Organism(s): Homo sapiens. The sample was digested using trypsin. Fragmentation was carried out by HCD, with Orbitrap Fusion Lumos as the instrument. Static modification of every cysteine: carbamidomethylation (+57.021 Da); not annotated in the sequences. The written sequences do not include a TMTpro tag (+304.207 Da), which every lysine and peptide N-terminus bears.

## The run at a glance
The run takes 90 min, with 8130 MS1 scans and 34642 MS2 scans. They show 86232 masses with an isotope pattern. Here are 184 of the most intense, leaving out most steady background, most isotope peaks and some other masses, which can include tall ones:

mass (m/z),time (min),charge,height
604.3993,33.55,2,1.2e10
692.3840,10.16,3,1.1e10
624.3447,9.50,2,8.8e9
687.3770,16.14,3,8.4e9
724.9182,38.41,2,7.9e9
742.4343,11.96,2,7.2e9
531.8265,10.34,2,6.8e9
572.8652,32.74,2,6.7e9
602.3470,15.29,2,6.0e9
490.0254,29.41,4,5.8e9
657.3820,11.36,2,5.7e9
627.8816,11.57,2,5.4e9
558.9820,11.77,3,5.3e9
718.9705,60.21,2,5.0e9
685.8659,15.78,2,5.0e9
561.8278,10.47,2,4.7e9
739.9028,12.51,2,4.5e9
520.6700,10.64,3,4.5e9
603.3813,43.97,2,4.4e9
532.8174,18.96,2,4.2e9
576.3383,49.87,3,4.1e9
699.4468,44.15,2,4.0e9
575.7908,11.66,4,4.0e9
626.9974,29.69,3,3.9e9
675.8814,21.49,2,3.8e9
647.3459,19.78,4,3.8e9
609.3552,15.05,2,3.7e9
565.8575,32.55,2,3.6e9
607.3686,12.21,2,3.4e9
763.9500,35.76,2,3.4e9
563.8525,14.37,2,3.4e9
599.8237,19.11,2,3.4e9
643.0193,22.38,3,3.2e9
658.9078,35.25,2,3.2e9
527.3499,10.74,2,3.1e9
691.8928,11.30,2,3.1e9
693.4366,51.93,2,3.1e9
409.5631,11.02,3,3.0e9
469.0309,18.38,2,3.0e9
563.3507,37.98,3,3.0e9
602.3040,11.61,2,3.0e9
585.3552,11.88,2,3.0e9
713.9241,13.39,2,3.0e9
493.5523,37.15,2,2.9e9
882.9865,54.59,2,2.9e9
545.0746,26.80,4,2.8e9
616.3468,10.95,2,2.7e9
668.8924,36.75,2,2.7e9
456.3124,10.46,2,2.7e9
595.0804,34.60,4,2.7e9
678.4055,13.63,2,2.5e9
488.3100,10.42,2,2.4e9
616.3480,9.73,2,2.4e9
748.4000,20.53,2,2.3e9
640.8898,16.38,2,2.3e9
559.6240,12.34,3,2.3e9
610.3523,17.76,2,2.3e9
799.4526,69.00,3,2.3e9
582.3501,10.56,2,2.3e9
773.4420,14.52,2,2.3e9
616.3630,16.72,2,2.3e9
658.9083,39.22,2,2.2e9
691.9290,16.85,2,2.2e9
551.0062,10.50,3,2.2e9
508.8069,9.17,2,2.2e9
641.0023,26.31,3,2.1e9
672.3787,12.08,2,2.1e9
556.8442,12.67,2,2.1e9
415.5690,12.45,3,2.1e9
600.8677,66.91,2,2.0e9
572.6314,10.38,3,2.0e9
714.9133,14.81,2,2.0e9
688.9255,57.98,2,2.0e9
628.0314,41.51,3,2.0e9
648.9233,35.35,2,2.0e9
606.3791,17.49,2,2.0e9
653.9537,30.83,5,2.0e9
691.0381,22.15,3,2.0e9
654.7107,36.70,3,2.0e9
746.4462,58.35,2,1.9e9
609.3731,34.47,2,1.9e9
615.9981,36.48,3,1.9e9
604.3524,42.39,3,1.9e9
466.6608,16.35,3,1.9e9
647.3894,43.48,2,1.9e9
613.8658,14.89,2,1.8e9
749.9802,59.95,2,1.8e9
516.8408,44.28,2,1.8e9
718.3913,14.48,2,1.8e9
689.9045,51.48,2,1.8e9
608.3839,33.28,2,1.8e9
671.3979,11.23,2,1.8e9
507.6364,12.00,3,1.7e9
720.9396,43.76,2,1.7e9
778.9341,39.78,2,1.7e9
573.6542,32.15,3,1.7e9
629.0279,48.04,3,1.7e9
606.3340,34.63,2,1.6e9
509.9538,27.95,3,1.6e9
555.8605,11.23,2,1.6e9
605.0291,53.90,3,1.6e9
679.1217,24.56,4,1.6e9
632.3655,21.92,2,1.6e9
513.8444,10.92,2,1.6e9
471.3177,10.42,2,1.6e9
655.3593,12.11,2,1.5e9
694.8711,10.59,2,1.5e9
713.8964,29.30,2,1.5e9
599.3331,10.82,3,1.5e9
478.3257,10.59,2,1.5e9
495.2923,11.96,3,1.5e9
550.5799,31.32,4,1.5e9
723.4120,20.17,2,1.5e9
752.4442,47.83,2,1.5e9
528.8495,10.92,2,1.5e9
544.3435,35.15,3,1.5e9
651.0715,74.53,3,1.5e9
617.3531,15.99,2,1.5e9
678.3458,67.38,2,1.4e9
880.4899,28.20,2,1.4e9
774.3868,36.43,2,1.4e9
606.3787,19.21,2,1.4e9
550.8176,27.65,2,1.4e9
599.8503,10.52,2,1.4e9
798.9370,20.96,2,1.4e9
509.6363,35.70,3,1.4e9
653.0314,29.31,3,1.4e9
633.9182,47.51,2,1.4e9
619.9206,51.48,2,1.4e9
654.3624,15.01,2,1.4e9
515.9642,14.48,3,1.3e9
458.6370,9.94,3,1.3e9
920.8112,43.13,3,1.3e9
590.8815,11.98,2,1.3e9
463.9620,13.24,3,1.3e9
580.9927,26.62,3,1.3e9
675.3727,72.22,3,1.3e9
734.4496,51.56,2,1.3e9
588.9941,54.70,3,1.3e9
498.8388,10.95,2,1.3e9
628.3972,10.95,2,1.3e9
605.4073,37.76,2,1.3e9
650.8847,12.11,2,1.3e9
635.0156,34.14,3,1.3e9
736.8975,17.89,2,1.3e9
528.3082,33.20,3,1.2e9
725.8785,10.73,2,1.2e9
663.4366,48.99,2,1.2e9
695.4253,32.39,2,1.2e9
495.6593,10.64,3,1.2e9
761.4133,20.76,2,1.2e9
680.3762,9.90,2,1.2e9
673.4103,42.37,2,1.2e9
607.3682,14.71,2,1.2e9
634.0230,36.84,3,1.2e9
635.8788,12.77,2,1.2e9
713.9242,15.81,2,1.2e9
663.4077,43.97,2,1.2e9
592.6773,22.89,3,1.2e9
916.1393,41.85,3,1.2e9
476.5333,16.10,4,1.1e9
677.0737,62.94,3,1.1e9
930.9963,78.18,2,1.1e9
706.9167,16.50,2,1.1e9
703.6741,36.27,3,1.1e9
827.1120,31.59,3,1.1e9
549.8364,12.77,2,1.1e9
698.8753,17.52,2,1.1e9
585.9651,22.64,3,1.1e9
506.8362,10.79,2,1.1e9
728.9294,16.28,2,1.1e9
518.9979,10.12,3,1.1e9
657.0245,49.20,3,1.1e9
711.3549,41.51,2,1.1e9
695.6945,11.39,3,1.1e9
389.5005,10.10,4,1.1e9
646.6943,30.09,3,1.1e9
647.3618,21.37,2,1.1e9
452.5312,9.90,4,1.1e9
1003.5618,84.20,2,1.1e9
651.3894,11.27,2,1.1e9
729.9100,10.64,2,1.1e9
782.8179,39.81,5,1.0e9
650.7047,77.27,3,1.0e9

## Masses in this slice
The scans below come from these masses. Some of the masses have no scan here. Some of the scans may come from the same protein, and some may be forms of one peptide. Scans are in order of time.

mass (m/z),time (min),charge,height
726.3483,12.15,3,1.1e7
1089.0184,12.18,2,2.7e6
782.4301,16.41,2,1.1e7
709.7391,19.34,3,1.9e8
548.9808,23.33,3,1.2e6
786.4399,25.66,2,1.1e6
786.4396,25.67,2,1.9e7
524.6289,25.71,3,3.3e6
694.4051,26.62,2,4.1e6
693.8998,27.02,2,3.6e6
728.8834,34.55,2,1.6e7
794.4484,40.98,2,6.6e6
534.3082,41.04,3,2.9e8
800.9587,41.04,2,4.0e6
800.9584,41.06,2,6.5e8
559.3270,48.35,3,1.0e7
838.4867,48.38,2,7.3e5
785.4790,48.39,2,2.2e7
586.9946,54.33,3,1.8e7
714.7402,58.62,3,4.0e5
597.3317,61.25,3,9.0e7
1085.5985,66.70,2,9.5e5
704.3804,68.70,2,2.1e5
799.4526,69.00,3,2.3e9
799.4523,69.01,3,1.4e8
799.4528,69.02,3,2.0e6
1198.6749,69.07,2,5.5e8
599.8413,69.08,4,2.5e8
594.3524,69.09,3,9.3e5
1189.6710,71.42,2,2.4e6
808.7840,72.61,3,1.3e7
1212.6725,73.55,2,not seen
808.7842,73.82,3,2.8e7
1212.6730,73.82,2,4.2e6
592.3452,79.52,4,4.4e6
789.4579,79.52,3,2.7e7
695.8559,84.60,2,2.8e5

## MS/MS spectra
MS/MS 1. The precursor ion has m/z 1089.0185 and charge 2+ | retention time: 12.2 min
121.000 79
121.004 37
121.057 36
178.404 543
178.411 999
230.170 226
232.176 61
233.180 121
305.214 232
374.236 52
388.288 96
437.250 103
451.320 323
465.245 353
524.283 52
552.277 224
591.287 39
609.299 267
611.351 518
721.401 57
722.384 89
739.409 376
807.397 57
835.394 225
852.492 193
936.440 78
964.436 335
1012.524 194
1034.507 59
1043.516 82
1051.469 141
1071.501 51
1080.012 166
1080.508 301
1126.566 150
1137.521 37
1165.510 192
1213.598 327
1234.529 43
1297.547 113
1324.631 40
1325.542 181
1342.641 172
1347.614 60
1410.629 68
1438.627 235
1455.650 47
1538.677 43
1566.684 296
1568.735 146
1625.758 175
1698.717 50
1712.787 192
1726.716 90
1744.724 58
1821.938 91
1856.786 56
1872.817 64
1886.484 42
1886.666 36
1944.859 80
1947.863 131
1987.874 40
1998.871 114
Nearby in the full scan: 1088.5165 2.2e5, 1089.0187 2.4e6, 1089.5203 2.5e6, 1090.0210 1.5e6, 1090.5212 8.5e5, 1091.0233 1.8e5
ID: CSGPEESNCLQCK
Assignment confidence: 99%
Other candidates: none found
From: Protein disulfide isomerase CRELD1 (CRELD1, Q96HD1)
Matched peaks:
* 451.320 = y1 +K
* 611.351 = y2 +C
* 739.409 = y3 +Q
* 852.492 = y4 +L
* 1012.524 = y5 +C
* 1126.566 = y6 +N
* 1213.598 = y7 +S
* 1342.641 = y8 +E
* 1568.735 = y10 +PE
* 1625.758 = y11 +G
* 1712.787 = y12 +S
* 465.245 = b1 +C
* 552.277 = b2 +S
* 609.299 = b3 +G
* 835.394 = b5 +PE
* 964.436 = b6 +E
* 1051.469 = b7 +S
* 1165.510 = b8 +N
* 1325.542 = b9 +C
* 1438.627 = b10 +L
* 1566.684 = b11 +Q
* 1726.716 = b12 +C
* 721.401 = y3-H2O
* 722.384 = y3-NH3
* 1324.631 = y8-H2O
* 591.287 = b3-H2O
* 437.250 = a1
* 524.283 = a2
* 807.397 = a5
* 936.440 = a6
* 1137.521 = a8
* 1297.547 = a9
* 1410.629 = a10
* 1698.717 = a12
* 1080.012 = precursor-H2O++
* 1080.508 = precursor-NH3++
* 305.214 = cleaved tag

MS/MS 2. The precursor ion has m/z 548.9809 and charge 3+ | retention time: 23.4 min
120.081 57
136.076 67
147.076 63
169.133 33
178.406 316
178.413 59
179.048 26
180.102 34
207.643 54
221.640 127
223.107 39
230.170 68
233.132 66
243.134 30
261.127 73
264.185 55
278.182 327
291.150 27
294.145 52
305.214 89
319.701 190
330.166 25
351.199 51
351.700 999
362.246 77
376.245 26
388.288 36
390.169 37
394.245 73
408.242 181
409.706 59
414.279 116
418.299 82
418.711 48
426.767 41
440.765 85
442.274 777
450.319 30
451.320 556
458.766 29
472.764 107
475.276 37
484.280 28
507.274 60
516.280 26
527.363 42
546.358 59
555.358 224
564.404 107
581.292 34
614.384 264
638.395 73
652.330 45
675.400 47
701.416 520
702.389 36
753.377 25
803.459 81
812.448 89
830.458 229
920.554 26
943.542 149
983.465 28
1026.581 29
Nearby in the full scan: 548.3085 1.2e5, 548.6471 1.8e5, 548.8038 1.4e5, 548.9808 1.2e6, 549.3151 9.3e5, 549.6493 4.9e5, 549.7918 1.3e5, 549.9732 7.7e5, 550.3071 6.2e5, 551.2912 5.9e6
ID: HIM[Oxidation]LESYK
Assignment confidence: 99%
Other candidates: none found
From: COP9 signalosome complex subunit 3 (COPS3, Q9UNS2)
Matched peaks:
* 451.320 = y1 +K
* 614.384 = y2 +Y
* 701.416 = y3 +S
* 830.458 = y4 +E
* 943.542 = y5 +L
* 442.274 = b1 +H
* 221.640 = b1++
* 555.358 = b2 +I
* 278.182 = b2++
* 702.389 = b3 +M[Oxidation]
* 351.700 = b3++
* 408.242 = b4++ +L
* 472.764 = b5++ +E
* 516.280 = b6++ +S
* 812.448 = y4-H2O
* 1026.581 = y6-CH4SO
* 638.395 = b3-CH4SO
* 507.274 = b6-H2O++
* 414.279 = a1
* 527.363 = a2
* 233.132 = internal IM[Oxidation]-CO
* 243.134 = internal LE
* 261.127 = internal IM[Oxidation]
* 330.166 = internal LES
* 390.169 = internal M[Oxidation]LE
* 136.076 = imm(Y)
* 305.214 = cleaved tag

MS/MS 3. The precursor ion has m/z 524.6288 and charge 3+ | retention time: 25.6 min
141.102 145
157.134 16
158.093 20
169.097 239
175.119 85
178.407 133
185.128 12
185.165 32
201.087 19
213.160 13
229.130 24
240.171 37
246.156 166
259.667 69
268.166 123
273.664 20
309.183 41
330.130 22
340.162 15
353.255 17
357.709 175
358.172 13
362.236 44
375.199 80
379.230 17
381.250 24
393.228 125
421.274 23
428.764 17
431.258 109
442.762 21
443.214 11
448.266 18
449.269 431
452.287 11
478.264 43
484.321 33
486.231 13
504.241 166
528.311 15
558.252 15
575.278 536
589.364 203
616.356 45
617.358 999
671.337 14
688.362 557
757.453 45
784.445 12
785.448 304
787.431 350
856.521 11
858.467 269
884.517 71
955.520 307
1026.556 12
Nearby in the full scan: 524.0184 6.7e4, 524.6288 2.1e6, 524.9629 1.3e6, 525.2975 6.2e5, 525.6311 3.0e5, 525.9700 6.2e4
ID: GSPAPAVLAEEAR
Assignment confidence: 99%
Other candidates: none found
From: Isoform 2 of NADH dehydrogenase [ubiquinone] flavoprotein 3, mitochondrial (NDUFV3, P56181-2)
Matched peaks:
* 175.119 = y1 +R
* 246.156 = y2 +A
* 375.199 = y3 +E
* 504.241 = y4 +E
* 575.278 = y5 +A
* 688.362 = y6 +L
* 787.431 = y7 +V
* 858.467 = y8 +A
* 955.520 = y9 +P
* 478.264 = y9++
* 1026.556 = y10 +A
* 362.236 = b1 +G
* 449.269 = b2 +S
* 617.358 = b4 +PA
* 785.448 = b6 +PA
* 884.517 = b7 +V
* 158.093 = y1-NH3
* 229.130 = y2-NH3
* 358.172 = y3-NH3
* 486.231 = y4-H2O
* 558.252 = y5-NH3
* 671.337 = y6-NH3
* 431.258 = b2-H2O
* 528.311 = b3-H2O
* 421.274 = a2
* 589.364 = a4
* 757.453 = a6
* 856.521 = a7
* 141.102 = internal PA-CO
* 157.134 = internal LA-CO
* 169.097 = internal PA
* 185.128 = internal LA
* 185.165 = internal VL-CO
* 201.087 = internal AE
* 213.160 = internal VL
* 268.166 = internal PAV
* 330.130 = internal AEE
* 381.250 = internal PAVL
* 443.214 = internal LAEE
* 452.287 = internal PAVLA

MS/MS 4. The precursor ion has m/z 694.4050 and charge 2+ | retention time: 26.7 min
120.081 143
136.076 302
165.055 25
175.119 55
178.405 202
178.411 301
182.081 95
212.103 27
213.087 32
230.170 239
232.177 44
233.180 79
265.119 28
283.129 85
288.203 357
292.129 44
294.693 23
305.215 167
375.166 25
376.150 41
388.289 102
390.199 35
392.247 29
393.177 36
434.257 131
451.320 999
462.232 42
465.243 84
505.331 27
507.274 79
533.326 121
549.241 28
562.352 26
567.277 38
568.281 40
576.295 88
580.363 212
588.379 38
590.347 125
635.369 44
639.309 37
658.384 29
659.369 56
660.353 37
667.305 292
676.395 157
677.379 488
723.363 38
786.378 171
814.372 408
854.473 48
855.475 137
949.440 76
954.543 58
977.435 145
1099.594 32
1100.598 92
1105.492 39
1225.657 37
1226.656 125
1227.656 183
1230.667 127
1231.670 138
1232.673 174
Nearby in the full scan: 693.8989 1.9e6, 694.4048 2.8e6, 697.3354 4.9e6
ID: no confident match

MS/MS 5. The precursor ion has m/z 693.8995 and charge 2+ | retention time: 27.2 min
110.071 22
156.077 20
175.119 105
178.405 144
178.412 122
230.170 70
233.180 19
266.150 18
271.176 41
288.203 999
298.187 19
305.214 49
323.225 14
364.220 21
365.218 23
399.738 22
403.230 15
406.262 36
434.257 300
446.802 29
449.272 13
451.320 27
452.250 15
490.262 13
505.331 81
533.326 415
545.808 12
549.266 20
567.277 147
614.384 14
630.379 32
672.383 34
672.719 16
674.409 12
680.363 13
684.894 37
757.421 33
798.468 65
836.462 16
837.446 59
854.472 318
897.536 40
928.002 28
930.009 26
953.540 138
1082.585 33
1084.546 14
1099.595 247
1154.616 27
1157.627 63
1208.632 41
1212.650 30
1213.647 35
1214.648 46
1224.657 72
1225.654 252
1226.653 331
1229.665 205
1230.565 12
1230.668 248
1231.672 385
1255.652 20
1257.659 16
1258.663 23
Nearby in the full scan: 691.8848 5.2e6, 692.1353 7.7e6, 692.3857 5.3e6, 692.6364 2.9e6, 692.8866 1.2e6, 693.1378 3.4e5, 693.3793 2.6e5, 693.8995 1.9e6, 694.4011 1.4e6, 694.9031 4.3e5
ID: EVPPAVSDIR
Assignment confidence: 99%
Other candidates: none found
From: Ephrin type-B receptor 4 (EPHB4, P54760)
Matched peaks:
* 175.119 = y1 +R
* 288.203 = y2 +I
* 403.230 = y3 +D
* 490.262 = y4 +S
* 757.421 = y7 +PAV
* 854.472 = y8 +P
* 953.540 = y9 +V
* 434.257 = b1 +E
* 533.326 = b2 +V
* 630.379 = b3 +P
* 798.468 = b5 +PA
* 897.536 = b6 +V
* 1099.595 = b8 +SD
* 271.176 = y2-NH3
* 836.462 = y8-H2O
* 837.446 = y8-NH3
* 406.262 = a1
* 505.331 = a2
* 684.894 = precursor-H2O++
* 266.150 = internal PPA
* 365.218 = internal VPPA
* 452.250 = internal PPAVS
* 567.277 = internal PPAVSD
* 305.214 = cleaved tag

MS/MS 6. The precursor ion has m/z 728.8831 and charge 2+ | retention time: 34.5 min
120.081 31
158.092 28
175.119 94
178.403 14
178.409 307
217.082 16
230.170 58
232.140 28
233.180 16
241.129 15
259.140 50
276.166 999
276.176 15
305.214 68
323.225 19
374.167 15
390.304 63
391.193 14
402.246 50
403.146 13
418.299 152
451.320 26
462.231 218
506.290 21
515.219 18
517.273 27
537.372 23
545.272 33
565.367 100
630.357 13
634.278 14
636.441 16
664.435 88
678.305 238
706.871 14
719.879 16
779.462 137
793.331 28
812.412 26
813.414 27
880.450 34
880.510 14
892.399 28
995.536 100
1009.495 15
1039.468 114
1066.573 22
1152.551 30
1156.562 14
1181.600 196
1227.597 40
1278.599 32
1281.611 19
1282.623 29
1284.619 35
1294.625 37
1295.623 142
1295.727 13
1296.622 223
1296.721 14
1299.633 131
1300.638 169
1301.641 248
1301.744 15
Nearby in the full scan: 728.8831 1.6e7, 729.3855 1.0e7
ID: LFVDTDADTR
Assignment confidence: 99%
Other candidates: none found
From: Uridine-cytidine kinase 2 (UCK2, Q9BZX2)
Matched peaks:
* 175.119 = y1 +R
* 276.166 = y2 +T
* 391.193 = y3 +D
* 462.231 = y4 +A
* 678.305 = y6 +TD
* 793.331 = y7 +D
* 892.399 = y8 +V
* 1039.468 = y9 +F
* 418.299 = b1 +L
* 565.367 = b2 +F
* 664.435 = b3 +V
* 779.462 = b4 +D
* 880.510 = b5 +T
* 995.536 = b6 +D
* 1066.573 = b7 +A
* 1181.600 = b8 +D
* 158.092 = y1-NH3
* 259.140 = y2-NH3
* 374.167 = y3-NH3
* 390.304 = a1
* 537.372 = a2
* 636.441 = a3
* 719.879 = precursor-H2O++
* 217.082 = internal DT
* 403.146 = internal DTDA
* 120.081 = imm(F)
* 305.214 = cleaved tag

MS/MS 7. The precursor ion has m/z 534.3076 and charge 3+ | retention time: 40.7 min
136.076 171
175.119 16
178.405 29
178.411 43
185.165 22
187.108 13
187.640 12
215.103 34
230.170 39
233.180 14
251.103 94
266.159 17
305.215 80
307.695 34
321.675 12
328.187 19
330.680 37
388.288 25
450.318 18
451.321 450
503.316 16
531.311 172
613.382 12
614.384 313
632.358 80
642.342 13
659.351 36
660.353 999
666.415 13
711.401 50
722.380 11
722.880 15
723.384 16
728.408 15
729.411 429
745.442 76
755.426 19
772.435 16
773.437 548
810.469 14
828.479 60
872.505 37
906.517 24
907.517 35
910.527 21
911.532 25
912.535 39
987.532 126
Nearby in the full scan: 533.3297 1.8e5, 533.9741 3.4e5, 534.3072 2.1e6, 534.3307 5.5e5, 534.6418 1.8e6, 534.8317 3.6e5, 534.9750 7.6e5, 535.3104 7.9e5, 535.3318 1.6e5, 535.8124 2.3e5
ID: PEELVDYK
Assignment confidence: 99%
Other candidates: none found
From: Nucleoside diphosphate kinase B (NME2, P22392) (or a close relative)
Matched peaks:
* 451.321 = y1 +K
* 614.384 = y2 +Y
* 307.695 = y2++
* 729.411 = y3 +D
* 828.479 = y4 +V
* 531.311 = b2 +PE
* 660.353 = b3 +E
* 773.437 = b4 +L
* 872.505 = b5 +V
* 987.532 = b6 +D
* 711.401 = y3-H2O
* 810.469 = y4-H2O
* 642.342 = b3-H2O
* 755.426 = b4-H2O
* 503.316 = a2
* 632.358 = a3
* 745.442 = a4
* 187.108 = internal VD-CO
* 215.103 = internal VD
* 328.187 = internal LVD
* 136.076 = imm(Y)
* 305.215 = cleaved tag

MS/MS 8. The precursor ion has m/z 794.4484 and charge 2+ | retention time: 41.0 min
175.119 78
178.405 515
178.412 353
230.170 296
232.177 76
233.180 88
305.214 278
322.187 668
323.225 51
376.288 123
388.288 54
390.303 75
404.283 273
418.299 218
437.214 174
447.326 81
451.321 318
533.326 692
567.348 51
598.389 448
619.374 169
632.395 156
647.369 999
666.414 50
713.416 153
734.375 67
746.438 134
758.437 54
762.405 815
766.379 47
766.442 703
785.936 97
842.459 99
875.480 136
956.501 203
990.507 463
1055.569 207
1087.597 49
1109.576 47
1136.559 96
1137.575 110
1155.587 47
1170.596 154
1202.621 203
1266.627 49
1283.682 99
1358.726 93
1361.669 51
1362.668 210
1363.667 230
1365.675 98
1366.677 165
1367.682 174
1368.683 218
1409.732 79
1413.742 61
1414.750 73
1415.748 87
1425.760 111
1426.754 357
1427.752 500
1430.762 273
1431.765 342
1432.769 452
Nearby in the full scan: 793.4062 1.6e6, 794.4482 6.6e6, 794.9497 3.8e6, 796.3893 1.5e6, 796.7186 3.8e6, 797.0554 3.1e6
ID: LDVNEDFK
Assignment confidence: 99%
Other candidates: none found
From: Deoxycytidine kinase (DCK, P27707)
Matched peaks:
* 451.321 = y1 +K
* 598.389 = y2 +F
* 713.416 = y3 +D
* 842.459 = y4 +E
* 956.501 = y5 +N
* 1055.569 = y6 +V
* 1170.596 = y7 +D
* 418.299 = b1 +L
* 533.326 = b2 +D
* 632.395 = b3 +V
* 746.438 = b4 +N
* 875.480 = b5 +E
* 990.507 = b6 +D
* 1137.575 = b7 +F
* 390.303 = a1
* 1109.576 = a7
* 785.936 = precursor-NH3++
* 305.214 = cleaved tag

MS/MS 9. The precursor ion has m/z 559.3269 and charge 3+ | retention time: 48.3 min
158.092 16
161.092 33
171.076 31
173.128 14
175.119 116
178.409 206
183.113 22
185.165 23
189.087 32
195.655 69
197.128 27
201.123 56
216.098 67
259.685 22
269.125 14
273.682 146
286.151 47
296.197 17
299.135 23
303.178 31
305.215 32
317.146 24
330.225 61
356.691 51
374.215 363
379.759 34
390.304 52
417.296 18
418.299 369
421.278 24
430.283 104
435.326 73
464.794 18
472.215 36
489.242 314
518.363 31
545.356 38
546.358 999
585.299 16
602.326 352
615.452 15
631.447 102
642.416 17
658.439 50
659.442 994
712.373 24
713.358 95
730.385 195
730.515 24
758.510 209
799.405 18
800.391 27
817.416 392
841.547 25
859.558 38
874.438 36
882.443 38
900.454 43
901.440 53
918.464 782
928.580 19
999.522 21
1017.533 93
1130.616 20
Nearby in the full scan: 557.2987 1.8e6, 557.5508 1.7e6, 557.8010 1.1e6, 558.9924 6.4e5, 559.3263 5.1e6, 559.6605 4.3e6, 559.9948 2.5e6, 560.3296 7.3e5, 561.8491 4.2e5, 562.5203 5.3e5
ID: IQLVTSQIDAQR
Assignment confidence: 99%
Other candidates: none found
From: THO complex subunit 4 (ALYREF, Q86V81)
Matched peaks:
* 175.119 = y1 +R
* 303.178 = y2 +Q
* 374.215 = y3 +A
* 489.242 = y4 +D
* 602.326 = y5 +I
* 730.385 = y6 +Q
* 817.416 = y7 +S
* 918.464 = y8 +T
* 1017.533 = y9 +V
* 1130.616 = y10 +L
* 418.299 = b1 +I
* 546.358 = b2 +Q
* 659.442 = b3 +L
* 758.510 = b4 +V
* 859.558 = b5 +T
* 158.092 = y1-NH3
* 286.151 = y2-NH3
* 472.215 = y4-NH3
* 585.299 = y5-NH3
* 712.373 = y6-H2O
* 713.358 = y6-NH3
* 356.691 = y6-H2O++
* 799.405 = y7-H2O
* 800.391 = y7-NH3
* 900.454 = y8-H2O
* 901.440 = y8-NH3
* 999.522 = y9-H2O
* 642.416 = b3-NH3
* 841.547 = b5-H2O
* 928.580 = b6-H2O
* 390.304 = a1
* 518.363 = a2
* 631.447 = a3
* 730.515 = a4
* 161.092 = internal TS-CO
* 171.076 = internal TS-H2O
* 173.128 = internal VT-CO
* 183.113 = internal VT-H2O
* 189.087 = internal TS
* 201.123 = internal VT
* 216.098 = internal SQ
* 299.135 = internal TSQ-H2O
* 317.146 = internal TSQ
* 305.215 = cleaved tag

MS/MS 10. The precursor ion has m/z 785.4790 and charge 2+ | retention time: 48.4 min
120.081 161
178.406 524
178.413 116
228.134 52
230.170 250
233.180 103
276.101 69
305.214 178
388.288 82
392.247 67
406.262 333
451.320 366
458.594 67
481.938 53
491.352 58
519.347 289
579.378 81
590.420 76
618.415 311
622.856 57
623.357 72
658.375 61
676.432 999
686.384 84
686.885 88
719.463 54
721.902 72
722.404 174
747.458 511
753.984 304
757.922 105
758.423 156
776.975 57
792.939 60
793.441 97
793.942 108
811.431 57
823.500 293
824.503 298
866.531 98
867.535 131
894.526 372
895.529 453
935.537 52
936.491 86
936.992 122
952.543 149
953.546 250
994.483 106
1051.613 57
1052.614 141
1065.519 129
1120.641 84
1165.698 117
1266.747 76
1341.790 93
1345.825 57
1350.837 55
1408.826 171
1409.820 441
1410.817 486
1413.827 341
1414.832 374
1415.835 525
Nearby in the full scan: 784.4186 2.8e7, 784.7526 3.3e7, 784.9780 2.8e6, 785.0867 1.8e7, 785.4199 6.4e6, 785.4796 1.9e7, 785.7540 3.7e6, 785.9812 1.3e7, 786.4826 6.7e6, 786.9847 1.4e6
ID: TLVEFPQK
Assignment confidence: 99%
Other candidates: none found
From: Isoform 2 of NADH dehydrogenase [ubiquinone] flavoprotein 3, mitochondrial (NDUFV3, P56181-2)
Matched peaks:
* 451.320 = y1 +K
* 579.378 = y2 +Q
* 676.432 = y3 +P
* 823.500 = y4 +F
* 952.543 = y5 +E
* 1051.613 = y6 +V
* 406.262 = b1 +T
* 519.347 = b2 +L
* 618.415 = b3 +V
* 747.458 = b4 +E
* 894.526 = b5 +F
* 491.352 = a2
* 590.420 = a3
* 719.463 = a4
* 866.531 = a5
* 120.081 = imm(F)
* 305.214 = cleaved tag
* 824.503 = y4 13C

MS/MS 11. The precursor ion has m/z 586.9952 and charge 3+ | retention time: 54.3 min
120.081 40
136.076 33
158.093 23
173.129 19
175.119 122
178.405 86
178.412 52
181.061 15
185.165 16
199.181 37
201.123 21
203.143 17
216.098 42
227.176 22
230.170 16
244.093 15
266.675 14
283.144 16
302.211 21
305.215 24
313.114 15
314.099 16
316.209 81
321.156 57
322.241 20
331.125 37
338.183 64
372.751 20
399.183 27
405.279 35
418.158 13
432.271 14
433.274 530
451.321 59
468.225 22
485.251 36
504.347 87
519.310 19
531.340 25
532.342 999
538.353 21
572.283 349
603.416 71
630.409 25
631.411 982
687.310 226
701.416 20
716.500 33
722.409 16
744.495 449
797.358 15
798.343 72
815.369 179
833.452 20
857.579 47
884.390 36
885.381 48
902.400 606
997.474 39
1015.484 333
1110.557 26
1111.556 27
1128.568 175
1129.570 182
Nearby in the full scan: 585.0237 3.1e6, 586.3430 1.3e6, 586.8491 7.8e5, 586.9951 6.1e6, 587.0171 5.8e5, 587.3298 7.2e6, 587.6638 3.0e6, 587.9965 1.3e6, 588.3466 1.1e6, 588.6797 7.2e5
ID: QVVILSQDSFYR
Assignment confidence: 99%
Other candidates: none found
From: Uridine-cytidine kinase 2 (UCK2, Q9BZX2)
Matched peaks:
* 175.119 = y1 +R
* 338.183 = y2 +Y
* 485.251 = y3 +F
* 572.283 = y4 +S
* 687.310 = y5 +D
* 815.369 = y6 +Q
* 902.400 = y7 +S
* 1015.484 = y8 +L
* 1128.568 = y9 +I
* 433.274 = b1 +Q
* 532.342 = b2 +V
* 631.411 = b3 +V
* 744.495 = b4 +I
* 857.579 = b5 +L
* 158.093 = y1-NH3
* 321.156 = y2-NH3
* 468.225 = y3-NH3
* 797.358 = y6-H2O
* 798.343 = y6-NH3
* 399.183 = y6-H2O++
* 884.390 = y7-H2O
* 885.381 = y7-NH3
* 997.474 = y8-H2O
* 1110.557 = y9-H2O
* 405.279 = a1
* 504.347 = a2
* 603.416 = a3
* 716.500 = a4
* 173.129 = internal LS-CO
* 199.181 = internal IL-CO
* 201.123 = internal LS
* 216.098 = internal SQ
* 227.176 = internal IL
* 244.093 = internal QD
* 313.114 = internal SQD-H2O
* 331.125 = internal SQD
* 418.158 = internal SQDS
* 120.081 = imm(F)
* 136.076 = imm(Y)
* 305.215 = cleaved tag
* 1111.556 = y9-H2O 13C
* 1129.570 = y9 13C

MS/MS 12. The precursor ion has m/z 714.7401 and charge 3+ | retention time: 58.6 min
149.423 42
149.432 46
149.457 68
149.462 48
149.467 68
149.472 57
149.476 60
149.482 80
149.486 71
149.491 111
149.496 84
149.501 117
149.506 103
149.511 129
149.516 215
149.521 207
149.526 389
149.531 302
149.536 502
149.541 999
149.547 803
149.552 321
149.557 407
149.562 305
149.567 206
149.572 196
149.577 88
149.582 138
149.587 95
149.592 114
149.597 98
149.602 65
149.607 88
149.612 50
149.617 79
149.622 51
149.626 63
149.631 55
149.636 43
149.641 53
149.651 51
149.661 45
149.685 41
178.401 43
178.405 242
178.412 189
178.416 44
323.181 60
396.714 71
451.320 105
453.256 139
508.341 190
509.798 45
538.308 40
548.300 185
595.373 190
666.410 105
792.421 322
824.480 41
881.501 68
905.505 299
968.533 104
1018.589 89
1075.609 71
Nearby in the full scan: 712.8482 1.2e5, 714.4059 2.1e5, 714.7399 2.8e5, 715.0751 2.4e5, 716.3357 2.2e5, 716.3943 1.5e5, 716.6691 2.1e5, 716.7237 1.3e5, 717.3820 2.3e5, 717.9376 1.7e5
ID: GGEPFLIGVSGGTASGK
Assignment confidence: 99%
Other candidates: none found
From: Uridine-cytidine kinase 2 (UCK2, Q9BZX2)
Matched peaks:
* 451.320 = y1 +K
* 508.341 = y2 +G
* 595.373 = y3 +S
* 666.410 = y4 +A
* 824.480 = y6 +GT
* 881.501 = y7 +G
* 968.533 = y8 +S
* 548.300 = b3 +GGE
* 792.421 = b5 +PF
* 905.505 = b6 +L
* 1018.589 = b7 +I
* 1075.609 = b8 +G

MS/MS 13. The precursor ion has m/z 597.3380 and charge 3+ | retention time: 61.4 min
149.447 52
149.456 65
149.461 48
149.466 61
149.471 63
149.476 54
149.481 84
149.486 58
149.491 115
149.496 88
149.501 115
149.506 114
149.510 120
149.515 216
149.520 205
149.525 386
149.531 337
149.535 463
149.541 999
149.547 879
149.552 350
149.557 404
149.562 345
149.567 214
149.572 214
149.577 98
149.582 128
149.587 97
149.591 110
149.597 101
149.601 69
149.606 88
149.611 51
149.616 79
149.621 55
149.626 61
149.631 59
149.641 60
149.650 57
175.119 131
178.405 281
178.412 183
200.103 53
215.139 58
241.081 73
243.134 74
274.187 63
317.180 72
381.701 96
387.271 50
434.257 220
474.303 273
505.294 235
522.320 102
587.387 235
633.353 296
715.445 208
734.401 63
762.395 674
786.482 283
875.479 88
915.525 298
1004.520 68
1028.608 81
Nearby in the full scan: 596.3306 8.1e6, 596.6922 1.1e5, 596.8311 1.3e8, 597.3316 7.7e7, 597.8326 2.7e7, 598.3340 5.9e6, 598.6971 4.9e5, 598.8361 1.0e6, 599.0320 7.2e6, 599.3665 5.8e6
ID: EAQELEAQLSLVR
Assignment confidence: 99%
Other candidates: none found
From: Pleckstrin homology domain-containing family M member 2 (PLEKHM2, Q8IWE5)
Matched peaks:
* 175.119 = y1 +R
* 274.187 = y2 +V
* 387.271 = y3 +L
* 474.303 = y4 +S
* 587.387 = y5 +L
* 715.445 = y6 +Q
* 786.482 = y7 +A
* 915.525 = y8 +E
* 1028.608 = y9 +L
* 434.257 = b1 +E
* 505.294 = b2 +A
* 633.353 = b3 +Q
* 762.395 = b4 +E
* 875.479 = b5 +L
* 1004.520 = b6 +E
* 734.401 = a4

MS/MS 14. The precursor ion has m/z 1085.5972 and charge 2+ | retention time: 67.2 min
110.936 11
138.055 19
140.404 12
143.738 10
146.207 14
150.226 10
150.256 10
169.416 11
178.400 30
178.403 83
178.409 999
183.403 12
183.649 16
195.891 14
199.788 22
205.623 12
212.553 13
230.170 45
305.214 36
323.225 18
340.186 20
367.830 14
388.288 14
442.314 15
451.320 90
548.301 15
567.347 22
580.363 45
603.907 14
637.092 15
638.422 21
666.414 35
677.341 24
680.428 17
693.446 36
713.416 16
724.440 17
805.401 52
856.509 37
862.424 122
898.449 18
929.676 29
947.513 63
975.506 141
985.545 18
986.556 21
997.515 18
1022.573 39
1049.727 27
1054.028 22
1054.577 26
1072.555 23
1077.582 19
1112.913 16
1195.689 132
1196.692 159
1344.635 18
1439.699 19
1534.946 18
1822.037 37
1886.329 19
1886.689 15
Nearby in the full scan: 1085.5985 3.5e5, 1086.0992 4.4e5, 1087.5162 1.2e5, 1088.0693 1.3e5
ID: NEEQGIPLEYLEK
Assignment confidence: 99%
Other candidates: none found
From: Deoxycytidine kinase (DCK, P27707)
Matched peaks:
* 451.320 = y1 +K
* 580.363 = y2 +E
* 693.446 = y3 +L
* 856.509 = y4 +Y
* 985.545 = y5 +E
* 1195.689 = y7 +PL
* 548.301 = b2 +NE
* 677.341 = b3 +E
* 805.401 = b4 +Q
* 862.424 = b5 +G
* 975.506 = b6 +I
* 1072.555 = b7 +P
* 947.513 = a6
* 340.186 = internal PLE
* 305.214 = cleaved tag
* 986.556 = y5 13C
* 1196.692 = y7 13C

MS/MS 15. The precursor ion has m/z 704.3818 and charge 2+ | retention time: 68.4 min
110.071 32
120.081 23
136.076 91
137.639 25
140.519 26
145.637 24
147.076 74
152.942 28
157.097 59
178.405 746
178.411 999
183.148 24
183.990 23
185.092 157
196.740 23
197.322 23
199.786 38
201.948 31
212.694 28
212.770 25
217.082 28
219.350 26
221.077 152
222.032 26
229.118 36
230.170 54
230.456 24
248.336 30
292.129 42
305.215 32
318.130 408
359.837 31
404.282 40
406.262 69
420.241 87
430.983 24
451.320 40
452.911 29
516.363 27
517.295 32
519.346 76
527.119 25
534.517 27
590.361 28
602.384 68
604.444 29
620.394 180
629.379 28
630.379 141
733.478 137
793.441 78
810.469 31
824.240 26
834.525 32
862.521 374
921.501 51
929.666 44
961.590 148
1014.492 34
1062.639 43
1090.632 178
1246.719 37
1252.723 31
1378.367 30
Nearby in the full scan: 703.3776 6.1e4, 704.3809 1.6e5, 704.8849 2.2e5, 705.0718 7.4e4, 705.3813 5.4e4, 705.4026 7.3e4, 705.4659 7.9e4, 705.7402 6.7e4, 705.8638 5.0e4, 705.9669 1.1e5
ID: TITLEVEPSD
Assignment confidence: 99%
Other candidates: none found
From: Ubiquitin-ribosomal protein eS31 fusion protein (RPS27A, P62979) (or a close relative)
Matched peaks:
* 221.077 = y2 +SD
* 318.130 = y3 +P
* 406.262 = b1 +T
* 519.346 = b2 +I
* 620.394 = b3 +T
* 733.478 = b4 +L
* 862.521 = b5 +E
* 961.590 = b6 +V
* 1090.632 = b7 +E
* 602.384 = b3-H2O
* 834.525 = a5
* 1062.639 = a7
* 305.215 = cleaved tag

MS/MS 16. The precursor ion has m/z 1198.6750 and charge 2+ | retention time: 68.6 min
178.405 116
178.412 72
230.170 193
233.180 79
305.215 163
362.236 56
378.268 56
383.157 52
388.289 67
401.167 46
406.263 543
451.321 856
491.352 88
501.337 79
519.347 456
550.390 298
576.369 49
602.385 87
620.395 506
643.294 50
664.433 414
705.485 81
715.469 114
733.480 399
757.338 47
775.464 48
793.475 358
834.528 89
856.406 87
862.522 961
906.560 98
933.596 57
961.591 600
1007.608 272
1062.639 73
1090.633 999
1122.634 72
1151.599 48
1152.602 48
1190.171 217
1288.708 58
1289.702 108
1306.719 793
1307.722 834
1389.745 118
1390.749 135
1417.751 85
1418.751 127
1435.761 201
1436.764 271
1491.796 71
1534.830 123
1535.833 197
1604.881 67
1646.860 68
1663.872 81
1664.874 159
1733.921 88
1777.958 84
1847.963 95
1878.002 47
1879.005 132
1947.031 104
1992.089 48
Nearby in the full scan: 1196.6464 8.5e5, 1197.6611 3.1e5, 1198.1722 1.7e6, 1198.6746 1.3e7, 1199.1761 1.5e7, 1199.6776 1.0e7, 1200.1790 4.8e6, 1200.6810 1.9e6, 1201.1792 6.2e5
Against scan 15, the neutral mass is about 988.59 Da heavier. Shared peaks include that scan's b1, b2, b3, b4, b5, b6 and b7. Moved by the same mass: that scan's y3 to 1306.719 (y9 here).
ID: TITLEVEPSDTIENVK
Assignment confidence: 99%
Other candidates: none found
From: Ubiquitin-ribosomal protein eS31 fusion protein (RPS27A, P62979) (or a close relative)
Matched peaks:
* 451.321 = y1 +K
* 550.390 = y2 +V
* 664.433 = y3 +N
* 793.475 = y4 +E
* 906.560 = y5 +I
* 1007.608 = y6 +T
* 1122.634 = y7 +D
* 1306.719 = y9 +PS
* 1435.761 = y10 +E
* 1534.830 = y11 +V
* 1663.872 = y12 +E
* 1878.002 = y14 +TL
* 406.263 = b1 +T
* 519.347 = b2 +I
* 620.395 = b3 +T
* 733.480 = b4 +L
* 862.522 = b5 +E
* 961.591 = b6 +V
* 1090.633 = b7 +E
* 1389.745 = b10 +PSD
* 775.464 = y4-H2O
* 1288.708 = y9-H2O
* 1289.702 = y9-NH3
* 1417.751 = y10-H2O
* 1646.860 = y12-NH3
* 501.337 = b2-H2O
* 602.385 = b3-H2O
* 715.469 = b4-H2O
* 378.268 = a1
* 491.352 = a2
* 705.485 = a4
* 834.528 = a5
* 933.596 = a6
* 1062.639 = a7
* 1190.171 = precursor-NH3++
* 401.167 = internal PSDT
* 643.294 = internal PSDTIE
* 305.215 = cleaved tag
* 1307.722 = y9 13C
* 1390.749 = b10 13C
* 1418.751 = y10-H2O 13C
* 1436.764 = y10 13C
* 1535.833 = y11 13C
* 1664.874 = y12 13C

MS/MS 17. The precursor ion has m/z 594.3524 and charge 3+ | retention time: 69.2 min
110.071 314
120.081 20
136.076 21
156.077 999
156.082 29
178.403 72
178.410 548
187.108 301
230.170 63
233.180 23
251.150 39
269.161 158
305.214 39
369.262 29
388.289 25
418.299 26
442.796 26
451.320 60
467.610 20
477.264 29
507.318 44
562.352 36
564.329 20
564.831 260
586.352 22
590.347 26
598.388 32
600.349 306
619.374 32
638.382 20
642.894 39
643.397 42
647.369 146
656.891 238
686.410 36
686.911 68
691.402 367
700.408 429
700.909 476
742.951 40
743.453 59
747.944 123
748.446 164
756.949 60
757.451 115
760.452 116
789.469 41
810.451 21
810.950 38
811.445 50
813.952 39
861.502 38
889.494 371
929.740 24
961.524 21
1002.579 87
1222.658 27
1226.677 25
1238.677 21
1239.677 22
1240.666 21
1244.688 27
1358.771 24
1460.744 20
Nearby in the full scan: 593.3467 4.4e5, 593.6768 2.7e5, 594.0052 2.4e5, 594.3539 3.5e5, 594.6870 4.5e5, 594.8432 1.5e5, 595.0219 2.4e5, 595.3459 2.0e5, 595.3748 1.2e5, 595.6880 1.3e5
ID: KFEDALSLIH
Assignment confidence: 99%
Other candidates: none found
From: Pleckstrin homology domain-containing family M member 2 (PLEKHM2, Q8IWE5)
Matched peaks:
* 156.077 = y1 +H
* 269.161 = y2 +I
* 369.262 = b1++ +K
* 442.796 = b2++ +F
* 507.318 = b3++ +E
* 564.831 = b4++ +D
* 600.349 = b5++ +A
* 656.891 = b6++ +L
* 700.408 = b7++ +S
* 756.949 = b8++ +L
* 251.150 = y2-H2O
* 691.402 = b7-H2O++
* 747.944 = b8-H2O++
* 110.071 = imm(H)
* 120.081 = imm(F)
* 305.214 = cleaved tag
* 700.909 = b7++ 13C
* 748.446 = b8-H2O++ 13C

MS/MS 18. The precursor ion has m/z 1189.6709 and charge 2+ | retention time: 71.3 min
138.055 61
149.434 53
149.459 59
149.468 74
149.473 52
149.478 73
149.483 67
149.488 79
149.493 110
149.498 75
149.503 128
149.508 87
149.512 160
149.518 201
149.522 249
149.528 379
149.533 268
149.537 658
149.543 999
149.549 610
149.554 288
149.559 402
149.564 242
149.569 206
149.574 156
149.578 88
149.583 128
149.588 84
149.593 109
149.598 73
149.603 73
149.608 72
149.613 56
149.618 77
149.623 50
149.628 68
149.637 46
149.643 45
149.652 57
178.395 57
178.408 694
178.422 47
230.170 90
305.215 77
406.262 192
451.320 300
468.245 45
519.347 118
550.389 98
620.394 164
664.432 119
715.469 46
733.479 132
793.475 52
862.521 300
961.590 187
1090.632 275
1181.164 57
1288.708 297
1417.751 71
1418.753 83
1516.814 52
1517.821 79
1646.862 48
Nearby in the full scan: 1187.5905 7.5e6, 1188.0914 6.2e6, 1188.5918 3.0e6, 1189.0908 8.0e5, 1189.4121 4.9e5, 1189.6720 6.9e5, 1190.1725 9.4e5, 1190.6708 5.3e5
ID: TITLEVEPSDT[Dehydrated]IENVK
Assignment confidence: 30%
Other candidates: TITLEVEPSD[Dehydrated]TIENVK (prob. 30%); TITLEVEPS[Dehydrated]DTIENVK (prob. 25%)
From: Ubiquitin-ribosomal protein eS31 fusion protein (RPS27A, P62979) (or a close relative)
Matched peaks (first sequence):
* 451.320 = y1 +K
* 550.389 = y2 +V
* 664.432 = y3 +N
* 793.475 = y4 +E
* 1288.708 = y9
* 1417.751 = y10 +E
* 1516.814 = y11 +V
* 406.262 = b1 +T
* 519.347 = b2 +I
* 620.394 = b3 +T
* 733.479 = b4 +L
* 862.521 = b5 +E
* 961.590 = b6 +V
* 1090.632 = b7 +E
* 715.469 = b4-H2O
* 1181.164 = precursor-NH3++
* 305.215 = cleaved tag
* 1418.753 = y10 13C
* 1517.821 = y11 13C

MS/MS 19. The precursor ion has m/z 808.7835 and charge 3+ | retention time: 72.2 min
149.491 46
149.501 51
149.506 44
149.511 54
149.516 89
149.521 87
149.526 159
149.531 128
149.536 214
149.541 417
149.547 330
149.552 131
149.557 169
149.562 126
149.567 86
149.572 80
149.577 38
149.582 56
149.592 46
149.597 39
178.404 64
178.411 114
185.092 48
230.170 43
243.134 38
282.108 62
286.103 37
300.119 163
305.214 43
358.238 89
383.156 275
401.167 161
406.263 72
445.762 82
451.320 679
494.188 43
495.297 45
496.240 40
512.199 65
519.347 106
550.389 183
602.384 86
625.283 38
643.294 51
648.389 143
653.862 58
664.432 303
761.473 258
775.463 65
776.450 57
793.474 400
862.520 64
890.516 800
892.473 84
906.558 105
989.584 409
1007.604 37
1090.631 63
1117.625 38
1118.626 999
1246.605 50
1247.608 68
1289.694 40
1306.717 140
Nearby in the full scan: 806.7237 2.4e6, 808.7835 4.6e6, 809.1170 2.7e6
Compared with scan 16, the neutral mass is about 27.99 Da heavier. Shared peaks include scan 16's b2, y1, y2, y3, y4, y5, y6 and y9. Shifted by that mass: that scan's b3 to 648.389, b4 to 761.473, b5 to 890.516, b6 to 989.584, b7 to 1118.626.
ID: TIT[Formyl]LEVEPSDTIENVK
Assignment confidence: 90%
Other candidates: none found
From: Ubiquitin-ribosomal protein eS31 fusion protein (RPS27A, P62979) (or a close relative)
Matched peaks:
* 451.320 = y1 +K
* 550.389 = y2 +V
* 664.432 = y3 +N
* 793.474 = y4 +E
* 906.558 = y5 +I
* 1007.604 = y6 +T
* 1306.717 = y9 +PSD
* 653.862 = y9++
* 406.263 = b1 +T
* 519.347 = b2 +I
* 648.389 = b3 +T[Formyl]
* 761.473 = b4 +L
* 890.516 = b5 +E
* 989.584 = b6 +V
* 1118.626 = b7 +E
* 775.463 = y4-H2O
* 776.450 = y4-NH3
* 495.297 = y6-H2O++
* 1289.694 = y9-NH3
* 862.520 = a5
* 1090.631 = a7
* 185.092 = internal PS
* 243.134 = internal IT[Formyl]
* 282.108 = internal PSD-H2O
* 300.119 = internal PSD
* 401.167 = internal PSDT
* 643.294 = internal PSDTIE
* 305.214 = cleaved tag

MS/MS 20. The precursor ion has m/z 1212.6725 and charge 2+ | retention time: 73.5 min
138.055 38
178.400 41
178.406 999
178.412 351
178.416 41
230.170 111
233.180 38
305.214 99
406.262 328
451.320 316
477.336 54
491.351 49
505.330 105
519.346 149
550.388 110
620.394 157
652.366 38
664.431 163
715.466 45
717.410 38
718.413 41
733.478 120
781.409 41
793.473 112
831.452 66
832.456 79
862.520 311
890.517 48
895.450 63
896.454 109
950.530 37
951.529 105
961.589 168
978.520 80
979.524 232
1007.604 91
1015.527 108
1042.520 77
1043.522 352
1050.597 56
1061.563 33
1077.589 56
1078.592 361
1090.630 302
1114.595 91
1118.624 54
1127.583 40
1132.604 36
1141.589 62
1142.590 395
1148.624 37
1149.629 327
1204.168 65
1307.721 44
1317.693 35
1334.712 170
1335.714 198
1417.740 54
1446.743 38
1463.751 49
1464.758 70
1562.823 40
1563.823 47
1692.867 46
The same neutral mass as scan 19, at another charge. A modification may sit on another residue here, which would move the fragments between the two sites. Shared peaks include that scan's b1, b2, y1, y2, y3, y4 and y6.
ID: TITLEVEPS[Formyl]DTIENVK
Assignment confidence: 85%
Other candidates: none found
From: Ubiquitin-ribosomal protein eS31 fusion protein (RPS27A, P62979) (or a close relative)
Matched peaks:
* 451.320 = y1 +K
* 550.388 = y2 +V
* 664.431 = y3 +N
* 793.473 = y4 +E
* 1007.604 = y6 +TI
* 1334.712 = y9 +PS[Formyl]D
* 1463.751 = y10 +E
* 1562.823 = y11 +V
* 406.262 = b1 +T
* 519.346 = b2 +I
* 620.394 = b3 +T
* 733.478 = b4 +L
* 862.520 = b5 +E
* 961.589 = b6 +V
* 1090.630 = b7 +E
* 1417.740 = b10 +PS[Formyl]D
* 1317.693 = y9-NH3
* 715.466 = b4-H2O
* 491.351 = a2
* 1204.168 = precursor-NH3++
* 305.214 = cleaved tag
* 1335.714 = y9 13C
* 1464.758 = y10 13C
* 1563.823 = y11 13C

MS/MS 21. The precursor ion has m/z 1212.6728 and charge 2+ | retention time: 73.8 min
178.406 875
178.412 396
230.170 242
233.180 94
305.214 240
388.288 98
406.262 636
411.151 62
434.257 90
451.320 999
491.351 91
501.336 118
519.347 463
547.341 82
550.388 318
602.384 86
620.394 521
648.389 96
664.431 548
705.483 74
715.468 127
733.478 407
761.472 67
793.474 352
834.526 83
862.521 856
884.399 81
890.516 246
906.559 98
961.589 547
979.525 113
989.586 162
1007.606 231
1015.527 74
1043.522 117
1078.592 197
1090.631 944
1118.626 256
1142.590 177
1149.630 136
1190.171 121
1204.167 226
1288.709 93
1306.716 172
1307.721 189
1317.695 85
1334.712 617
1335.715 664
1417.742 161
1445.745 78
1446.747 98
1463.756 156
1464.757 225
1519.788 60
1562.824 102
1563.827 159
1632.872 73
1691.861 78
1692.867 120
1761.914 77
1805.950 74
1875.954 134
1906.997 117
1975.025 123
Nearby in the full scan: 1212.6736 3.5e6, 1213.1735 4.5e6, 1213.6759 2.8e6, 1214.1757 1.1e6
Same precursor as scan 20 and at about the same time. Recurring here: that scan's y1, y2, y3, y4, y6, y9, y10 and y11.
ID: TITLEVEPS[Formyl]DTIENVK
Assignment confidence: 85%
Other candidates: none found
From: Ubiquitin-ribosomal protein eS31 fusion protein (RPS27A, P62979) (or a close relative)
Matched peaks:
* 451.320 = y1 +K
* 550.388 = y2 +V
* 664.431 = y3 +N
* 793.474 = y4 +E
* 906.559 = y5 +I
* 1007.606 = y6 +T
* 1334.712 = y9 +PS[Formyl]D
* 1463.756 = y10 +E
* 1562.824 = y11 +V
* 1691.861 = y12 +E
* 406.262 = b1 +T
* 519.347 = b2 +I
* 620.394 = b3 +T
* 733.478 = b4 +L
* 862.521 = b5 +E
* 961.589 = b6 +V
* 1090.631 = b7 +E
* 1417.742 = b10 +PS[Formyl]D
* 989.586 = y6-H2O
* 1317.695 = y9-NH3
* 1445.745 = y10-H2O
* 501.336 = b2-H2O
* 602.384 = b3-H2O
* 715.468 = b4-H2O
* 491.351 = a2
* 705.483 = a4
* 834.526 = a5
* 1204.167 = precursor-NH3++
* 305.214 = cleaved tag
* 1335.715 = y9 13C
* 1446.747 = y10-H2O 13C
* 1464.757 = y10 13C
* 1563.827 = y11 13C
* 1692.867 = y12 13C

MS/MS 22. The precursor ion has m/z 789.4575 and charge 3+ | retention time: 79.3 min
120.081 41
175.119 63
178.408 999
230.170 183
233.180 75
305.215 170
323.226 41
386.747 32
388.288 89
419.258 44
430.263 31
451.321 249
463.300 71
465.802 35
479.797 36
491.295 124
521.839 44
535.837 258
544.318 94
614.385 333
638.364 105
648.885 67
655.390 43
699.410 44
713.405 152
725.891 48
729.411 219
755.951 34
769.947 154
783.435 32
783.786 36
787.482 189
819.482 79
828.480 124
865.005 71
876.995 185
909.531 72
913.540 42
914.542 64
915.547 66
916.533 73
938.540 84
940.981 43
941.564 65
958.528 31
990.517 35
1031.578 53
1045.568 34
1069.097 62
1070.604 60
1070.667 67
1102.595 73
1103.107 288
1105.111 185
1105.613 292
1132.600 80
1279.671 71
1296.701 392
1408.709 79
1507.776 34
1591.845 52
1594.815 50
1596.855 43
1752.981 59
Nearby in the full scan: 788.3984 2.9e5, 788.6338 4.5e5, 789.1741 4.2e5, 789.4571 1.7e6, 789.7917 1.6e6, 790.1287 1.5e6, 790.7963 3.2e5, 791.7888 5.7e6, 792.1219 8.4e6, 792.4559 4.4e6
Against scan 7, the neutral mass is about 765.45 Da heavier. Shared peaks include scan 7's y1, y2, y3 and y4. Moved by the same mass: that scan's b6 to 1752.981 (b9 here).
ID: WFKPEELVDYK
Assignment confidence: 99%
Other candidates: none found
From: Nucleoside diphosphate kinase B (NME2, P22392)
Matched peaks:
* 451.321 = y1 +K
* 614.385 = y2 +Y
* 729.411 = y3 +D
* 828.480 = y4 +V
* 941.564 = y5 +L
* 1070.604 = y6 +E
* 1296.701 = y8 +PE
* 865.005 = y9++ +K
* 938.540 = y10++ +F
* 491.295 = b1 +W
* 638.364 = b2 +F
* 1070.667 = b3 +K
* 535.837 = b3++
* 648.885 = b5++ +PE
* 713.405 = b6++ +E
* 769.947 = b7++ +L
* 819.482 = b8++ +V
* 1752.981 = b9 +D
* 876.995 = b9++
* 958.528 = b10++ +Y
* 1279.671 = y8-NH3
* 463.300 = a1
* 783.786 = precursor-NH3+++
* 120.081 = imm(F)
* 305.215 = cleaved tag

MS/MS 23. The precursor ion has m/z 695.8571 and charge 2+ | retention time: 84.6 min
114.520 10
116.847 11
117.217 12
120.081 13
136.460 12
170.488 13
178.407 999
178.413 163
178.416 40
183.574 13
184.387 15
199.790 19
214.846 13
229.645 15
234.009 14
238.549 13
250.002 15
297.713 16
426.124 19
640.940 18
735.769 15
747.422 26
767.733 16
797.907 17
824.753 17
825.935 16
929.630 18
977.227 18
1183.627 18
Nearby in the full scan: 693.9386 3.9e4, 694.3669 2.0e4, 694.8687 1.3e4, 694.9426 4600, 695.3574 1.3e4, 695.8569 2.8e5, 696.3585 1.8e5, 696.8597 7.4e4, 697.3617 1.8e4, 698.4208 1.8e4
ID: unknown

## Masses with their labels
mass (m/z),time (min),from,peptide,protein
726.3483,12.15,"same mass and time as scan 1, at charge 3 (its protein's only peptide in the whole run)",CSGPEESNCLQCK,CRELD1 (rests on one peptide)
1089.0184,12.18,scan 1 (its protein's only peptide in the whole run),CSGPEESNCLQCK,CRELD1 (rests on one peptide)
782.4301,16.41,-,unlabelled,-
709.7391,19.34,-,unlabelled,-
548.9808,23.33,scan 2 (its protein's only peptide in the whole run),HIM[Oxidation]LESYK,COPS3 (rests on one peptide)
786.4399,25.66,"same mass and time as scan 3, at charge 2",GSPAPAVLAEEAR,NDUFV3
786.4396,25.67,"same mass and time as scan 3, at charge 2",GSPAPAVLAEEAR,NDUFV3
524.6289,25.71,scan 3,GSPAPAVLAEEAR,NDUFV3
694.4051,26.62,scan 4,unlabelled,-
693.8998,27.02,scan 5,EVPPAVSDIR,EPHB4
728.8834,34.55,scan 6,LFVDTDADTR,UCK2
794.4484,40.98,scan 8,LDVNEDFK,DCK
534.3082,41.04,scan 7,PEELVDYK,NME2 (or a close relative)
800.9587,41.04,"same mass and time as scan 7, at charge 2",PEELVDYK,NME2 (or a close relative)
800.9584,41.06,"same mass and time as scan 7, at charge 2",PEELVDYK,NME2 (or a close relative)
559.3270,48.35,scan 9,IQLVTSQIDAQR,ALYREF
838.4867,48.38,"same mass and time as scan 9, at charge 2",IQLVTSQIDAQR,ALYREF
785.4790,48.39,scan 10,TLVEFPQK,NDUFV3
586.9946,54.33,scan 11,QVVILSQDSFYR,UCK2
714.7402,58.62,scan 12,GGEPFLIGVSGGTASGK,UCK2
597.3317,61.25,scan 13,EAQELEAQLSLVR,PLEKHM2
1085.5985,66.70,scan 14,NEEQGIPLEYLEK,DCK
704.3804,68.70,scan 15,TITLEVEPSD,RPS27A (or a close relative)
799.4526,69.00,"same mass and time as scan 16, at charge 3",TITLEVEPSDTIENVK,RPS27A (or a close relative)
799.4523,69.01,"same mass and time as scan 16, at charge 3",TITLEVEPSDTIENVK,RPS27A (or a close relative)
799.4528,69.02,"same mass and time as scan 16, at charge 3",TITLEVEPSDTIENVK,RPS27A (or a close relative)
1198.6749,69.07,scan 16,TITLEVEPSDTIENVK,RPS27A (or a close relative)
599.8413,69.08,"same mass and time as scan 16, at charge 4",TITLEVEPSDTIENVK,RPS27A (or a close relative)
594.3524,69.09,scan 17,KFEDALSLIH,PLEKHM2
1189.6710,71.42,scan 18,TITLEVEPSDT[Dehydrated]IENVK (site uncertain),RPS27A (or a close relative)
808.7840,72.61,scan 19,TIT[Formyl]LEVEPSDTIENVK,RPS27A (or a close relative)
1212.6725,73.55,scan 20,TITLEVEPS[Formyl]DTIENVK,RPS27A (or a close relative)
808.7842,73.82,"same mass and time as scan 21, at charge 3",TITLEVEPS[Formyl]DTIENVK,RPS27A (or a close relative)
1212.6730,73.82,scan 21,TITLEVEPS[Formyl]DTIENVK,RPS27A (or a close relative)
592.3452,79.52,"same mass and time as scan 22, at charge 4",WFKPEELVDYK,NME2
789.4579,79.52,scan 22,WFKPEELVDYK,NME2
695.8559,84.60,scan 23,unlabelled,-

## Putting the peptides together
- Scans 3 and 10: 2 peptides of Isoform 2 of NADH dehydrogenase [ubiquinone] flavoprotein 3, mitochondrial (NDUFV3, P56181-2). These scans cover residues 120-127 and 305-317 of its 473 residues.
- Scans 6, 11 and 12: 3 peptides of Uridine-cytidine kinase 2 (UCK2, Q9BZX2). These scans cover residues 17-33, 55-66 and 153-162 of its 261 residues.
- Scans 7 and 22: 2 peptides of Nucleoside diphosphate kinase B (NME2, P22392). These scans cover residues 133-143 of its 152 residues. 1 of the peptides could also come from a close relative.
- Scans 8 and 14: 2 peptides of Deoxycytidine kinase (DCK, P27707). These scans cover residues 195-207 and 236-243 of its 260 residues.
- Scans 13 and 17: 2 peptides of Pleckstrin homology domain-containing family M member 2 (PLEKHM2, Q8IWE5). These scans cover residues 523-535 and 990-999 of its 1019 residues.
- Scans 15, 16, 18, 19, 20 and 21: 2 peptides of Ubiquitin-ribosomal protein eS31 fusion protein (RPS27A, P62979). These scans cover residues 12-27 of its 156 residues. Each could also come from a close relative.